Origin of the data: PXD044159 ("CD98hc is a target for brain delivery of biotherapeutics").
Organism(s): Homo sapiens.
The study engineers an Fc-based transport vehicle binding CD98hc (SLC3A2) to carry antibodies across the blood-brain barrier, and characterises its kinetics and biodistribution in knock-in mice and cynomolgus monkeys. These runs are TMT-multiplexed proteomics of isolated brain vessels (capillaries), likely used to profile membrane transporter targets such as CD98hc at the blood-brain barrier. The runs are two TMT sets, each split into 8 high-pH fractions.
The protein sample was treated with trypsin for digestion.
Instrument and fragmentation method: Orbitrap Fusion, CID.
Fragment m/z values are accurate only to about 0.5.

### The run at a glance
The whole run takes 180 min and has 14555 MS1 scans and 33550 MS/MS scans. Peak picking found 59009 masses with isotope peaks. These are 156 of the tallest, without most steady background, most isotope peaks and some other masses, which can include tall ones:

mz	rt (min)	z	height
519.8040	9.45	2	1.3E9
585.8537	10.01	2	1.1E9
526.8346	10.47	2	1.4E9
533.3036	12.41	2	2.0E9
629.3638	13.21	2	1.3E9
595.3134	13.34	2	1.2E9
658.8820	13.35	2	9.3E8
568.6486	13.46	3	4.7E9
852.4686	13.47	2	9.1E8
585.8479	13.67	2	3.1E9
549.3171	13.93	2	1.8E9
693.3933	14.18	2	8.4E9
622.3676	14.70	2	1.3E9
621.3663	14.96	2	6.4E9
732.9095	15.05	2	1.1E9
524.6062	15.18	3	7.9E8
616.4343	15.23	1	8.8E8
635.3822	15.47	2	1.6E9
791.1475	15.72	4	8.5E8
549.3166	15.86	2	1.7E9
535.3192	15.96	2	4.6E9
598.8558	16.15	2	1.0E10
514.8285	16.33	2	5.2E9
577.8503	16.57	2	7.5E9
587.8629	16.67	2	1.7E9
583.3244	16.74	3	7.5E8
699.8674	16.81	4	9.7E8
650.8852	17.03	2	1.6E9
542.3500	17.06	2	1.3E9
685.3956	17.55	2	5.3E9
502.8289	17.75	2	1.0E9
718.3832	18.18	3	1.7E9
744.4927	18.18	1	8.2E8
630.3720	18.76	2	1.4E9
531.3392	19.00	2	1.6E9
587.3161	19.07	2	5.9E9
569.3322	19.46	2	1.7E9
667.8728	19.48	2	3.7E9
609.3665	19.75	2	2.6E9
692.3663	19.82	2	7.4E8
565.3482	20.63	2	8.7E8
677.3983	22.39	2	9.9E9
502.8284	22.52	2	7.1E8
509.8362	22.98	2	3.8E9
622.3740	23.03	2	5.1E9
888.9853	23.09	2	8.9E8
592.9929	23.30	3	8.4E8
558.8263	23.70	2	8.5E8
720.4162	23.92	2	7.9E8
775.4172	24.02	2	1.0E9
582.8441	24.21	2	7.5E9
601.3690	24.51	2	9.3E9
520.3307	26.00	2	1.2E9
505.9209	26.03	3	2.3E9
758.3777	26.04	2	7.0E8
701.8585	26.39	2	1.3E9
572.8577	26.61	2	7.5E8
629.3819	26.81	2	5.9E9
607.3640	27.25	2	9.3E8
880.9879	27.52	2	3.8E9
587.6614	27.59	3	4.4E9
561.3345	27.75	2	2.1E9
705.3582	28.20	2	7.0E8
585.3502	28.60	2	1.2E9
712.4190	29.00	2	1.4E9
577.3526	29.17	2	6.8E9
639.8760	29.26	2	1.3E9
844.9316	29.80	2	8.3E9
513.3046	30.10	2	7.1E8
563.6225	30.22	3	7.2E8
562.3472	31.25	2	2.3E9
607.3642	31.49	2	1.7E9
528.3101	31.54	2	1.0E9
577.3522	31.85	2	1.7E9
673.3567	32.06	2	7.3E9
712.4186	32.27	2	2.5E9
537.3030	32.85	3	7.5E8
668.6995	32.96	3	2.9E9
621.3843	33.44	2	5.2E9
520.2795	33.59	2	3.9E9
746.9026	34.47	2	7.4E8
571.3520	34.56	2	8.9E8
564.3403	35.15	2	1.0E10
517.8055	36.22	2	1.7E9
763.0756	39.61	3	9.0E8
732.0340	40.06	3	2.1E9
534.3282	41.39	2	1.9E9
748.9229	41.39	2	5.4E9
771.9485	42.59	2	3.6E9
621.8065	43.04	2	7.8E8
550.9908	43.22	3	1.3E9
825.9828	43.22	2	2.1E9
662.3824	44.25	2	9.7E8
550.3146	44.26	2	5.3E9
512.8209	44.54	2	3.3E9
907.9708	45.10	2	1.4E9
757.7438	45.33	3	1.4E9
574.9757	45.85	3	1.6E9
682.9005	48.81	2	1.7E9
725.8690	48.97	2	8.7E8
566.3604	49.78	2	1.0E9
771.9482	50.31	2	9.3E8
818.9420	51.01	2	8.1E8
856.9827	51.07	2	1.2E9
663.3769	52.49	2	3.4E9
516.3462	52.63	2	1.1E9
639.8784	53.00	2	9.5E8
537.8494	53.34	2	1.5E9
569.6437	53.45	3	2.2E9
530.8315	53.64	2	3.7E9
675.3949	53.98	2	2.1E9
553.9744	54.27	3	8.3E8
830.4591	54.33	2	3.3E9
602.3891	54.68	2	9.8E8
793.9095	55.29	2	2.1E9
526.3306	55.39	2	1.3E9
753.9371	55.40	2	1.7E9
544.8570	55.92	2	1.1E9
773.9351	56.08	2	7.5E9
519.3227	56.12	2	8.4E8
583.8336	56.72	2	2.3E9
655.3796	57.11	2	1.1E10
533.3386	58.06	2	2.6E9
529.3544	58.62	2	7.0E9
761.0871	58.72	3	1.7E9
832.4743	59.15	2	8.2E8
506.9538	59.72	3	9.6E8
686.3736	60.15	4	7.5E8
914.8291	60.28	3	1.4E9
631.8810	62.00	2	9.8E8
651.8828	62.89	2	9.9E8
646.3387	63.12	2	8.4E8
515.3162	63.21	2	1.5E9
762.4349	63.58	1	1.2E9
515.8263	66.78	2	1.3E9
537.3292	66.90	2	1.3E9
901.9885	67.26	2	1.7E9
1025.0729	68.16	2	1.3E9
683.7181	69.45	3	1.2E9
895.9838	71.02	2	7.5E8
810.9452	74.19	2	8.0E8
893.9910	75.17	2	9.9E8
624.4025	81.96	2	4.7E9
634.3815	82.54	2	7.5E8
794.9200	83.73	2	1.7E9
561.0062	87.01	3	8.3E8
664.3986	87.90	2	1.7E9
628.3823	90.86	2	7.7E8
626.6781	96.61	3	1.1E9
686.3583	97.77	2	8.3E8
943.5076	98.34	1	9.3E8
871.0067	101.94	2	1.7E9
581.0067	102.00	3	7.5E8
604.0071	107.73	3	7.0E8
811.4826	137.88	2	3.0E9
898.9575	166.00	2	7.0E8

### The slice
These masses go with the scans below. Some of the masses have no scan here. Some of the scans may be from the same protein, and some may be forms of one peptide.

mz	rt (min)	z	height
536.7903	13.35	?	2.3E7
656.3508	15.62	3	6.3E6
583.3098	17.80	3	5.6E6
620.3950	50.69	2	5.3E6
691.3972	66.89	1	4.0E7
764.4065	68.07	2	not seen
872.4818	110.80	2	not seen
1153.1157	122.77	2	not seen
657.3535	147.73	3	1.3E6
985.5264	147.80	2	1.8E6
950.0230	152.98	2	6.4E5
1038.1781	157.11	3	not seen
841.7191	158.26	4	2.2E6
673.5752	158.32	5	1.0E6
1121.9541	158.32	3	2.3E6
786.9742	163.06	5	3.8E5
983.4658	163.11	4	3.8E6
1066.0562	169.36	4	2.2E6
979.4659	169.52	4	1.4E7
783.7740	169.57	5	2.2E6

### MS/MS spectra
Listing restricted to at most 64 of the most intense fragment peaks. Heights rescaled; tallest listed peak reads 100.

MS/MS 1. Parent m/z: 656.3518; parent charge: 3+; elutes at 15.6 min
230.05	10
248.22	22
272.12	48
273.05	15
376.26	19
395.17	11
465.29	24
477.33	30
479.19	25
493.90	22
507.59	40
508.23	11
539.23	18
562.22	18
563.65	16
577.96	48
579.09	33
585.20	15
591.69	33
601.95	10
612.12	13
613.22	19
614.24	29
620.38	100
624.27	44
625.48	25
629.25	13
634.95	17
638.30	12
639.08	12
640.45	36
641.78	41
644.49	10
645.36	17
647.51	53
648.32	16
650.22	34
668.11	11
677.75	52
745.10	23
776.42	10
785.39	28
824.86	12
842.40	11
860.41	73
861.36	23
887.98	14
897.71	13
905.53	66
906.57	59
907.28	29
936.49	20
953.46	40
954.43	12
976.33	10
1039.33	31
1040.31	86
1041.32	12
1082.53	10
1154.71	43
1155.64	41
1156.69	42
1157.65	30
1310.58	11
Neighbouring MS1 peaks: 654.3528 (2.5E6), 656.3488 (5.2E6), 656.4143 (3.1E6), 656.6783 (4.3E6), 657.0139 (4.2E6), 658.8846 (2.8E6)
Assignments: -
Putative peptide: unidentified

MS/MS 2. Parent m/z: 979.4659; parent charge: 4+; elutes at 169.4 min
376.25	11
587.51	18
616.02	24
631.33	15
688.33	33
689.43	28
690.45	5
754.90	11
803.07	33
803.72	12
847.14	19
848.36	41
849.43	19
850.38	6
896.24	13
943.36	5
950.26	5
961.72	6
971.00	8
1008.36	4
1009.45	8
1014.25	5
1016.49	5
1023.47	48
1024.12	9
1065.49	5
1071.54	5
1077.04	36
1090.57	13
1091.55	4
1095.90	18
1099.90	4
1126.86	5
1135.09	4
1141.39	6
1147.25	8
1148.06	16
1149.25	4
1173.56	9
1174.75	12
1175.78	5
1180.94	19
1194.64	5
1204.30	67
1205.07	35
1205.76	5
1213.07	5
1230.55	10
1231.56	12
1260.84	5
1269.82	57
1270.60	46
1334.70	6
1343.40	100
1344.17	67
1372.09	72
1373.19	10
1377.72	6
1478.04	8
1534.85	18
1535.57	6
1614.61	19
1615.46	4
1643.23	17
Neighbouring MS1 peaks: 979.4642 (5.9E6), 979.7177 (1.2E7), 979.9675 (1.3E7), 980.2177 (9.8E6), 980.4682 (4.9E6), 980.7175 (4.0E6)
Assignments: 376.25 is y1 | 631.33 is y4 | 688.33 is y5 | 848.36 is y6 | 1173.56 is y9 | 1230.55 is y10 | 616.02 is y10^2 | 1377.72 is y11 | 754.90 is y12^2 | 1016.49 is b7 | 1009.45 is b16^2 | 1090.57 is b17^2 | 1147.25 is b18^2 | 1204.30 is b19^2 | 1269.82 is b20^2 | 1343.40 is b21^2 | 1372.09 is b22^2 | 1614.61 is b26^2 | 1643.23 is b27^2 | 1135.09 is y19-H2O^2 | 587.51 is y9^2 or b3 | 849.43 is y6+i
Putative peptide: [TMT6plex]-LFPNSLDQTDMHGDSEYNIMFGPDIC[Carbamidomethyl]GPGTK[TMT6plex] (confidence 99%)
From: Calreticulin (CALR, P27797)

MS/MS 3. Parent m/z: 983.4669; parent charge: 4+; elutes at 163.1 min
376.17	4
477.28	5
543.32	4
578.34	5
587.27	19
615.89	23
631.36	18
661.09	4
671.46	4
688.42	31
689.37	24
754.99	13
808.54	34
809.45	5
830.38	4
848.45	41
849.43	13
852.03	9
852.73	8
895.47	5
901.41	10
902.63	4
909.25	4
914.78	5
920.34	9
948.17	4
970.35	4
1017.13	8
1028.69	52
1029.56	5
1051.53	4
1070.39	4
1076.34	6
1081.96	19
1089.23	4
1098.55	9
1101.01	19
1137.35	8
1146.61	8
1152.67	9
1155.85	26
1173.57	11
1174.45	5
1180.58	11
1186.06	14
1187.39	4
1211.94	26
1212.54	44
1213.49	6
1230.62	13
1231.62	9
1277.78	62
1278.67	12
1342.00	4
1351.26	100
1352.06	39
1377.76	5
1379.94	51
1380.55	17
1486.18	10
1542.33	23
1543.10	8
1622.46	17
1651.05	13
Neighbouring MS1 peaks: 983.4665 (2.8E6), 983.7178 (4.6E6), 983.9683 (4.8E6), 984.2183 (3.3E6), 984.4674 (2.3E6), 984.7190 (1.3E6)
Compared with scan 2, this peptide measures about 16.00 Da heavier. The peaks in common include scan 2's y4, y5, y6, y9, y10, y10^2, y11 and y12^2. Shifted by that mass, divided by the ion's charge: that scan's b16^2 to 1017.13, b17^2 to 1098.55, b19^2 to 1211.94, b20^2 to 1277.78, b21^2 to 1351.26.
Assignments: 376.17 is y1 | 477.28 is y2 | 631.36 is y4 | 688.42 is y5 | 848.45 is y6 | 1173.57 is y9 | 1230.62 is y10 | 615.89 is y10^2 | 1377.76 is y11 | 754.99 is y12^2 | 901.41 is b6 | 1017.13 is b16^2 | 1098.55 is b17^2 | 1155.85 is b18^2 | 1211.94 is b19^2 | 1277.78 is b20^2 | 1351.26 is b21^2 | 1379.94 is b22^2 | 1542.33 is b25^2 | 1622.46 is b26^2 | 1651.05 is b27^2 | 671.46 is y5-NH3 | 830.38 is y6-H2O | 1146.61 is b18-H2O^2 | 1342.00 is b21-H2O^2 | 587.27 is b3 or y9^2 | 849.43 is y6+i | 1174.45 is y9+i | 1231.62 is y10+i
Putative peptide: [TMT6plex]-LFPNSLDQTDM[Oxidation]HGDSEYNIMFGPDIC[Carbamidomethyl]GPGTK[TMT6plex] (confidence 98%)
From: Calreticulin (CALR, P27797)

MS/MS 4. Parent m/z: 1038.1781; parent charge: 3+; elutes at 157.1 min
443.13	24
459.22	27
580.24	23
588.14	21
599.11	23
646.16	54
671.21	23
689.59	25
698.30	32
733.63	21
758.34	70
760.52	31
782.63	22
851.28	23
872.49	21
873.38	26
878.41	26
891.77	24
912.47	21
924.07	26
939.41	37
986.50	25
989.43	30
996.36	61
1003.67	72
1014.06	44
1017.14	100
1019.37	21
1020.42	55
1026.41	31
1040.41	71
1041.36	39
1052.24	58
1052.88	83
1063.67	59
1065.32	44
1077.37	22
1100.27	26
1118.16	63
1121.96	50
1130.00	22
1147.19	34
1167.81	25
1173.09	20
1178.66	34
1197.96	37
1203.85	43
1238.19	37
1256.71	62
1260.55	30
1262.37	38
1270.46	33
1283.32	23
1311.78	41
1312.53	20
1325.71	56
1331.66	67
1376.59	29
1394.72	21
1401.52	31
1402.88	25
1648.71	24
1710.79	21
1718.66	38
Assignments: 443.13 is y3 | 758.34 is y6 | 1401.52 is y12 | 872.49 is b7 | 1040.41 is b9 | 1394.72 is b12 | 733.63 is b13^2 | 1710.79 is b16 | 891.77 is b17^2 | 1312.53 is y11-H2O | 1376.59 is b12-H2O | 1041.36 is b9+i
Putative peptide: [TMT6plex]-AQEADAGPAPWAASSAAAC[Carbamidomethyl]ELVLTTMHR selected as M+1 (confidence 30%) or [TMT6plex]-AQEADAGPAPWAASSAAAC[Carbamidomethyl]ELVLTTMHR[Deamidated] (confidence 10%) or something unlisted (confidence 60%)
From: Rab11 family-interacting protein 5 (RAB11FIP5, Q9BXF6), if the peptide is right

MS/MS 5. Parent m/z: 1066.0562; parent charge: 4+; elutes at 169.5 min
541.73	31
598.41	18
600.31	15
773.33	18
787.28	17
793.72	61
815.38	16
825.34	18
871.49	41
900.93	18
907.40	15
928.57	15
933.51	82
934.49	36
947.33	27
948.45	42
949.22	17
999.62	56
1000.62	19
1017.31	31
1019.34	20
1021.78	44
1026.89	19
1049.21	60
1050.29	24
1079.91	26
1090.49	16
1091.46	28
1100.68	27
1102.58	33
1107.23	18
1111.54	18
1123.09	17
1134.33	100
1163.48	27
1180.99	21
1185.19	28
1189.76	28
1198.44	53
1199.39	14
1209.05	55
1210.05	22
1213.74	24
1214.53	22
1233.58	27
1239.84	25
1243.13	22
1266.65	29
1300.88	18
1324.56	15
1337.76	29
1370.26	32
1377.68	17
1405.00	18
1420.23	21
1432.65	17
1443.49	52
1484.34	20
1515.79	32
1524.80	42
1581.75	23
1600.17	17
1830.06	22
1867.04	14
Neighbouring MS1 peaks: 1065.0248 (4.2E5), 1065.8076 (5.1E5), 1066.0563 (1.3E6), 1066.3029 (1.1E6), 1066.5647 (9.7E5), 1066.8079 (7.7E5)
Assignments: 1090.49 is y18^2 | 1198.44 is y20^2 | 871.49 is b6 | 928.57 is b7 | 999.62 is b8 | 1100.68 is b9 | 1213.74 is b10 | 933.51 is b15^2 | 1134.33 is y19^2 or b19^2 | 1000.62 is b8+i
Putative peptide: [TMT6plex]-EGDQIVGATIYFDNLQSGEVTQLLNTM[Oxidation]GHHTVGLK[TMT6plex] selected as M+1 (confidence 30%) or [TMT6plex]-EGDQIVGATIYFDNLQSGEVTQLLN[Deamidated]TM[Oxidation]GHHTVGLK[TMT6plex] (confidence 5%) or something unlisted (confidence 65%)
From: Neuroblast differentiation-associated protein AHNAK (AHNAK, Q09666), if the peptide is right

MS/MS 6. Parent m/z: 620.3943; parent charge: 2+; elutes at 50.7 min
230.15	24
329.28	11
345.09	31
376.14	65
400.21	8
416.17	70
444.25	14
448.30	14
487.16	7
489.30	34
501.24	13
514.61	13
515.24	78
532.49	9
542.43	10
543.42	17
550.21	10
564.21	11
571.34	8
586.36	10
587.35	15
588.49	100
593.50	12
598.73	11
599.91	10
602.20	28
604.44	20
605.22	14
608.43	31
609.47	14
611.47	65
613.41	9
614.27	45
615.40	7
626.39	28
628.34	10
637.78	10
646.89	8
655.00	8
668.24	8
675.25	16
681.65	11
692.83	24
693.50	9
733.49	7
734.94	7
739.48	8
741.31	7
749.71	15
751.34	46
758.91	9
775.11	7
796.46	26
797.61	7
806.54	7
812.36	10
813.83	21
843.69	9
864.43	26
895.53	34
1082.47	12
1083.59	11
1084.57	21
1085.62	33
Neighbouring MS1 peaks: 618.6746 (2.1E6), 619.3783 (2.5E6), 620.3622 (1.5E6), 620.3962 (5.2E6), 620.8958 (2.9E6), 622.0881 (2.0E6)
Assignments: 376.14 is y1 | 489.30 is y2 | 626.39 is y3 | 739.48 is y4 | 796.46 is y5 | 895.53 is y6 | 448.30 is y6^2 | 345.09 is b1 | 444.25 is b2 | 501.24 is b3 | 614.27 is b4 | 751.34 is b5 | 864.43 is b6 | 608.43 is y3-H2O | 733.49 is b5-H2O | 416.17 is a2 | 611.47 is parent-H2O^2 | 609.47 is y3-H2O+i | 615.40 is b4+i | 797.61 is y5+i
Putative peptide: [TMT6plex]-DVGLHLK[TMT6plex] (confidence 65%) or [TMT6plex]-DVGLHIK[TMT6plex] (confidence 35%)
From: Neuroblast differentiation-associated protein AHNAK (AHNAK, Q09666) (or a close relative)

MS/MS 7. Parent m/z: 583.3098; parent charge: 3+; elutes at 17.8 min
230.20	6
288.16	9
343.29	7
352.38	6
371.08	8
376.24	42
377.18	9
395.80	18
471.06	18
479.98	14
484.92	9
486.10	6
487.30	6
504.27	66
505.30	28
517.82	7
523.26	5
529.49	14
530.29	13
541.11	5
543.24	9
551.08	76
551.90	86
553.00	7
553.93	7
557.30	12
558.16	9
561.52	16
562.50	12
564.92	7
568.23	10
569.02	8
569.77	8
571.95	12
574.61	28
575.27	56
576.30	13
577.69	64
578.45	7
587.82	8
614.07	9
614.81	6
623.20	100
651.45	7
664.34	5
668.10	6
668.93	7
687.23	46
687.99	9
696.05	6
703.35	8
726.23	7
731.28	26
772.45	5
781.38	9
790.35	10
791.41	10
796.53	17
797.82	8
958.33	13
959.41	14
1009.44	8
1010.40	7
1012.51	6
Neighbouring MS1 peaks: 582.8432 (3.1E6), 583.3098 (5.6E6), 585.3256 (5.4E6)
Assignments: 376.24 is y1 | 504.27 is y2 | 575.27 is y3 | 703.35 is y4 | 352.38 is y4^2 | 790.35 is y5 | 395.80 is y5^2 | 731.28 is y12^2 | 288.16 is b2 | 541.11 is b5 | 958.33 is b9 | 623.20 is b12^2 | 687.23 is b13^2 | 557.30 is y3-H2O | 479.98 is b9^2 or y7-H2O^2 | 577.69 is parent-H2O^3 | 377.18 is y1+i | 505.30 is y2+i | 576.30 is y3+i
Putative peptide: MRPGVAC[Carbamidomethyl]SVSQAQK[TMT6plex] (confidence 99%)
From: Large ribosomal subunit protein uL6 (RPL9, P32969)

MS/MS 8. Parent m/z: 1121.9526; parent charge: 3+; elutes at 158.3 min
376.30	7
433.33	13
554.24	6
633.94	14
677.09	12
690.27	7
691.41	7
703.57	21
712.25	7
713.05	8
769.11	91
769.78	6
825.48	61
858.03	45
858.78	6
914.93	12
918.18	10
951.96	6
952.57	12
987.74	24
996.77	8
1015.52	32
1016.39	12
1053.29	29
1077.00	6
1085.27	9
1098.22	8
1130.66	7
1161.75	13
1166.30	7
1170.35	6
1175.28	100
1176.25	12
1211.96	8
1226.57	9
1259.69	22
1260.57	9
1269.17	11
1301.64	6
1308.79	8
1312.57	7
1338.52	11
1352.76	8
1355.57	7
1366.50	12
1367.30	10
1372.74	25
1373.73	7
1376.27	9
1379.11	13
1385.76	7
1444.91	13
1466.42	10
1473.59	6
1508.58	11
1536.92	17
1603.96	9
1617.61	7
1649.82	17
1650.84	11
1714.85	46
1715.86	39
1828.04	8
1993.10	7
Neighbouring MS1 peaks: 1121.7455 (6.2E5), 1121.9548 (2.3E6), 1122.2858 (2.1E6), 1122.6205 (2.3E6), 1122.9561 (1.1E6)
Assignments: 376.30 is y1 | 433.33 is y2 | 1015.52 is y8 | 1130.66 is y9 | 1259.69 is y10 | 1372.74 is y11 | 1714.85 is y15 | 858.03 is y15^2 | 1828.04 is y16 | 914.93 is y16^2 | 554.24 is b5^2 | 1352.76 is b8 | 677.09 is b8^2 | 712.25 is b9^2 | 1536.92 is b10 | 769.11 is b10^2 | 1649.82 is b11 | 825.48 is b11^2 | 996.77 is b15^2 | 1053.29 is b16^2 | 1175.28 is b18^2 | 1366.50 is b22^2 | 1466.42 is b24^2 | 703.57 is b9-H2O^2 | 951.96 is b14-H2O^2 | 987.74 is b15-H2O^2 | 1166.30 is b18-H2O^2 | 1016.39 is y8+i | 1260.57 is y10+i | 1373.73 is y11+i | 1650.84 is b11+i | 1715.86 is y15+i
Putative peptide: [TMT6plex]-K[TMT6plex]YDLESASAILPSSAIEDPDLGSLGK[TMT6plex] (confidence 99%)
From: Rab11 family-interacting protein 5 (RAB11FIP5, Q9BXF6)

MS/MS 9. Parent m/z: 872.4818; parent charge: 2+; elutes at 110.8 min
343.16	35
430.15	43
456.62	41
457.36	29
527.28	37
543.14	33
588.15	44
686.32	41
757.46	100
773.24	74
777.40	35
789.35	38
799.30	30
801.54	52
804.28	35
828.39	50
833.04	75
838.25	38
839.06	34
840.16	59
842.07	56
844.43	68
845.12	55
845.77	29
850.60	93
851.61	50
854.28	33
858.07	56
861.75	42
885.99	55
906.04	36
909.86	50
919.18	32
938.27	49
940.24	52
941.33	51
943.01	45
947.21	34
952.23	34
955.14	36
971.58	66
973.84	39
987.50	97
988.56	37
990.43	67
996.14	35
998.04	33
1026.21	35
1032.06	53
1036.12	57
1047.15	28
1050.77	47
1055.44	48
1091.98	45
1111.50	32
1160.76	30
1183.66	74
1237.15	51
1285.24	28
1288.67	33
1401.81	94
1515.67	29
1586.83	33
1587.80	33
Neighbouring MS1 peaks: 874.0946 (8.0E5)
Assignments: 757.46 is y4 | 971.58 is y6 | 1183.66 is y8 | 1401.81 is y10 | 343.16 is b1 | 430.15 is b2 | 987.50 is b7 | 988.56 is b7+i
Putative peptide: [TMT6plex]-ISMPDVDLHMK[TMT6plex] (confidence 99%)
From: Neuroblast differentiation-associated protein AHNAK (AHNAK, Q09666)

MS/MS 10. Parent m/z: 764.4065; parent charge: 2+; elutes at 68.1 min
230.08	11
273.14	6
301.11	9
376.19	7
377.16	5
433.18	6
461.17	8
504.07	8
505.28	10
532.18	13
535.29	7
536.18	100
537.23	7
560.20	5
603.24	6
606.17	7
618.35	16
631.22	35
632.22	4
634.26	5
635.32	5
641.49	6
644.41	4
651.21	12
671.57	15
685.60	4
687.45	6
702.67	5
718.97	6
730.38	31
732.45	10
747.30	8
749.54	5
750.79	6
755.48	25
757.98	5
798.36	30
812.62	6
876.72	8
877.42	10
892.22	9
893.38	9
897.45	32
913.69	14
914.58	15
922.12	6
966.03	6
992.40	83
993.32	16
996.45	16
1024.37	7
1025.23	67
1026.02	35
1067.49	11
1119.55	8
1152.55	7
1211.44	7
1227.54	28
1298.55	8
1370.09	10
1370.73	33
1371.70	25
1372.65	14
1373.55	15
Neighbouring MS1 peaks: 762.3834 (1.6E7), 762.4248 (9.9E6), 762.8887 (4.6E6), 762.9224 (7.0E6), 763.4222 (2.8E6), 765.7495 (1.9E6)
Assignments: 376.19 is y1 | 536.18 is y2 | 651.21 is y3 | 798.36 is y4 | 897.45 is y5 | 996.45 is y6 | 1067.49 is y7 | 1227.54 is y8 | 301.11 is b1 | 461.17 is b2 | 532.18 is b3 | 631.22 is b4 | 730.38 is b5 | 877.42 is b6 | 992.40 is b7 | 1152.55 is b8 | 634.26 is y3-NH3 | 273.14 is a1 | 433.18 is a2 | 504.07 is a3 | 603.24 is a4 | 755.48 is parent-H2O^2 | 537.23 is y2+i | 632.22 is b4+i | 993.32 is b7+i
Putative peptide: [TMT6plex]-AC[Carbamidomethyl]AVVFDC[Carbamidomethyl]K[TMT6plex] (confidence 99%)
From: GTP-binding protein RAD (RRAD, P55042) (or a close relative)

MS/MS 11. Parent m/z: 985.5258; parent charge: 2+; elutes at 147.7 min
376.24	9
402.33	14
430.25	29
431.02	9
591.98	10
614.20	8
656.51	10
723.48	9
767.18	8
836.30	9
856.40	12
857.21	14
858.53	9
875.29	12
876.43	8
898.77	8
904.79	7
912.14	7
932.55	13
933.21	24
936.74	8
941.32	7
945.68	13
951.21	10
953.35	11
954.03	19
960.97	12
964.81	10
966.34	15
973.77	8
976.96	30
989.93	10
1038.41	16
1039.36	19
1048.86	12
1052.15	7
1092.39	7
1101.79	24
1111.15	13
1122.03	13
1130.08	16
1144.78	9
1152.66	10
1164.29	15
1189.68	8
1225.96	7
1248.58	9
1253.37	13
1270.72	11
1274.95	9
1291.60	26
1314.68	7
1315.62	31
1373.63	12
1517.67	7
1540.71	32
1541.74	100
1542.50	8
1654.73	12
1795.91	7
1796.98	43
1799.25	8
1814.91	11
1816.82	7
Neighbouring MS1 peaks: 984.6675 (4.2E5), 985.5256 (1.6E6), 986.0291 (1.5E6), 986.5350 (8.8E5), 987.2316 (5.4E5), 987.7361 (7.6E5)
Assignments: 875.29 is y8 | 1038.41 is y9 | 1314.68 is y11 | 1540.71 is y13 | 430.25 is b2 | 656.51 is b4 | 932.55 is b6 | 1795.91 is b14 | 402.33 is a2 | 976.96 is parent-H2O^2 | 876.43 is y8+i
Putative peptide: [TMT6plex]-SLPEYLYSSGLLQDR (confidence 90%)
From: Acyl-coenzyme A thioesterase MBLAC2 (MBLAC2, Q68D91)

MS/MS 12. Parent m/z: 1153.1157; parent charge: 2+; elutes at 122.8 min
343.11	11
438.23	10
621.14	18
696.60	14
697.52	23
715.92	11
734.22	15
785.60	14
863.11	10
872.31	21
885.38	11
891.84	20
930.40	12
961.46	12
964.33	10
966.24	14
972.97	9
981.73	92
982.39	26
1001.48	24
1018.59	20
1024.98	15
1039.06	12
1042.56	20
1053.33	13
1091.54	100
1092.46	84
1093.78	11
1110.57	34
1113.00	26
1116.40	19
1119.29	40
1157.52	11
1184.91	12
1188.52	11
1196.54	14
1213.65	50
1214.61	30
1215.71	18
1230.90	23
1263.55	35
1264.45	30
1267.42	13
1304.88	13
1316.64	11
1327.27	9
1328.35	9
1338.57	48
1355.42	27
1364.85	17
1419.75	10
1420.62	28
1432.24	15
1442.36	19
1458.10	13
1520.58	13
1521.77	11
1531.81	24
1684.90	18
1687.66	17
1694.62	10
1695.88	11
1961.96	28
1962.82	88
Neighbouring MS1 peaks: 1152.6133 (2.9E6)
Assignments: 1091.54 is y9 | 1263.55 is y11 | 1419.75 is y13 | 1961.96 is y19 | 981.73 is y19^2 | 343.11 is b1 | 697.52 is b5 | 885.38 is b7 | 1213.65 is b11 | 1188.52 is y10-H2O | 1092.46 is y9+i | 1214.61 is b11+i | 1264.45 is y11+i
Putative peptide: [TMT6plex]-IPGISSTGVGDGGNELGMGK[TMT6plex] selected as M+1 (confidence 25%) or [TMT6plex]-IPGISSTGVGDGGN[Deamidated]ELGMGK[TMT6plex] (confidence 15%) or something unlisted (confidence 60%)
From: Isoform 2 of D-glutamate cyclase, mitochondrial (DGLUCY, Q7Z3D6-2) (or a close relative), if the peptide is right

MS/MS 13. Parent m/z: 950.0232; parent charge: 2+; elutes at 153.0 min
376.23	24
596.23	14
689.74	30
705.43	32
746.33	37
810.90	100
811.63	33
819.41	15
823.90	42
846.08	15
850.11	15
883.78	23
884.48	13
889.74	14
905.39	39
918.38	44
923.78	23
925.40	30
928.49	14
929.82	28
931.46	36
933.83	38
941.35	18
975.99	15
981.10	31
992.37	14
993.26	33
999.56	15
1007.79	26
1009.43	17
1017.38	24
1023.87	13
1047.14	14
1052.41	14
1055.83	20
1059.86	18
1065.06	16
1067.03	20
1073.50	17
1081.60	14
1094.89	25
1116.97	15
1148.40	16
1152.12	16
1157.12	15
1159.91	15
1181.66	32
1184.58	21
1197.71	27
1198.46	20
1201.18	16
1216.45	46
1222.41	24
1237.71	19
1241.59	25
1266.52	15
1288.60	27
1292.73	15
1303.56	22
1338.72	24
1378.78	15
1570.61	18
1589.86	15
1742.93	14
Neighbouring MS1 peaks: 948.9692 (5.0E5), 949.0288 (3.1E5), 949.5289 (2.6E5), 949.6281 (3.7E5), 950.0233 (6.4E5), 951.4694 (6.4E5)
Assignments: -
Putative peptide: unknown

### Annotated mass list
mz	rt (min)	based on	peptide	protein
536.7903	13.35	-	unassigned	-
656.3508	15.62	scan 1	unassigned	-
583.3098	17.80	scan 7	MRPGVAC[Carbamidomethyl]SVSQAQK[TMT6plex]	RPL9
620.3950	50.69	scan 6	[TMT6plex]-DVGLHLK[TMT6plex] (I or L uncertain)	AHNAK (or a close relative)
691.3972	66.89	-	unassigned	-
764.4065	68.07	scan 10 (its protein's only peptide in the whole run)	[TMT6plex]-AC[Carbamidomethyl]AVVFDC[Carbamidomethyl]K[TMT6plex]	RRAD (or a close relative) (rests on one peptide)
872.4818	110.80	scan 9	[TMT6plex]-ISMPDVDLHMK[TMT6plex]	AHNAK
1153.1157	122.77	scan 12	[TMT6plex]-IPGISSTGVGDGGNELGMGK[TMT6plex] selected as M+1 (only a guess)	DGLUCY (or a close relative), if the peptide is right
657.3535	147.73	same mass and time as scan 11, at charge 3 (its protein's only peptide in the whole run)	[TMT6plex]-SLPEYLYSSGLLQDR	MBLAC2 (rests on one peptide)
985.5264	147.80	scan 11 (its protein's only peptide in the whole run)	[TMT6plex]-SLPEYLYSSGLLQDR	MBLAC2 (rests on one peptide)
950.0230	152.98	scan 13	unassigned	-
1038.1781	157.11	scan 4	[TMT6plex]-AQEADAGPAPWAASSAAAC[Carbamidomethyl]ELVLTTMHR selected as M+1 (only a guess)	RAB11FIP5, if the peptide is right
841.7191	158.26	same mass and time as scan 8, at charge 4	[TMT6plex]-K[TMT6plex]YDLESASAILPSSAIEDPDLGSLGK[TMT6plex]	RAB11FIP5
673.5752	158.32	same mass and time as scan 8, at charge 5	[TMT6plex]-K[TMT6plex]YDLESASAILPSSAIEDPDLGSLGK[TMT6plex]	RAB11FIP5
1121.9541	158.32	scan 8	[TMT6plex]-K[TMT6plex]YDLESASAILPSSAIEDPDLGSLGK[TMT6plex]	RAB11FIP5
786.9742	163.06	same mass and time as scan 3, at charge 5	[TMT6plex]-LFPNSLDQTDM[Oxidation]HGDSEYNIMFGPDIC[Carbamidomethyl]GPGTK[TMT6plex]	CALR
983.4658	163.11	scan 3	[TMT6plex]-LFPNSLDQTDM[Oxidation]HGDSEYNIMFGPDIC[Carbamidomethyl]GPGTK[TMT6plex]	CALR
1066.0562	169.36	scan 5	[TMT6plex]-EGDQIVGATIYFDNLQSGEVTQLLNTM[Oxidation]GHHTVGLK[TMT6plex] selected as M+1 (only a guess)	AHNAK, if the peptide is right
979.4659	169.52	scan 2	[TMT6plex]-LFPNSLDQTDMHGDSEYNIMFGPDIC[Carbamidomethyl]GPGTK[TMT6plex]	CALR
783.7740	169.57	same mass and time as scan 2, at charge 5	[TMT6plex]-LFPNSLDQTDMHGDSEYNIMFGPDIC[Carbamidomethyl]GPGTK[TMT6plex]	CALR

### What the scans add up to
- Scans 6 and 9: 2 peptides of Neuroblast differentiation-associated protein AHNAK (AHNAK, Q09666). These scans cover residues 946-956 and 1455-1461 of its 5890 residues. 1 of the peptides could also come from a close relative. Scan 5 may belong here too.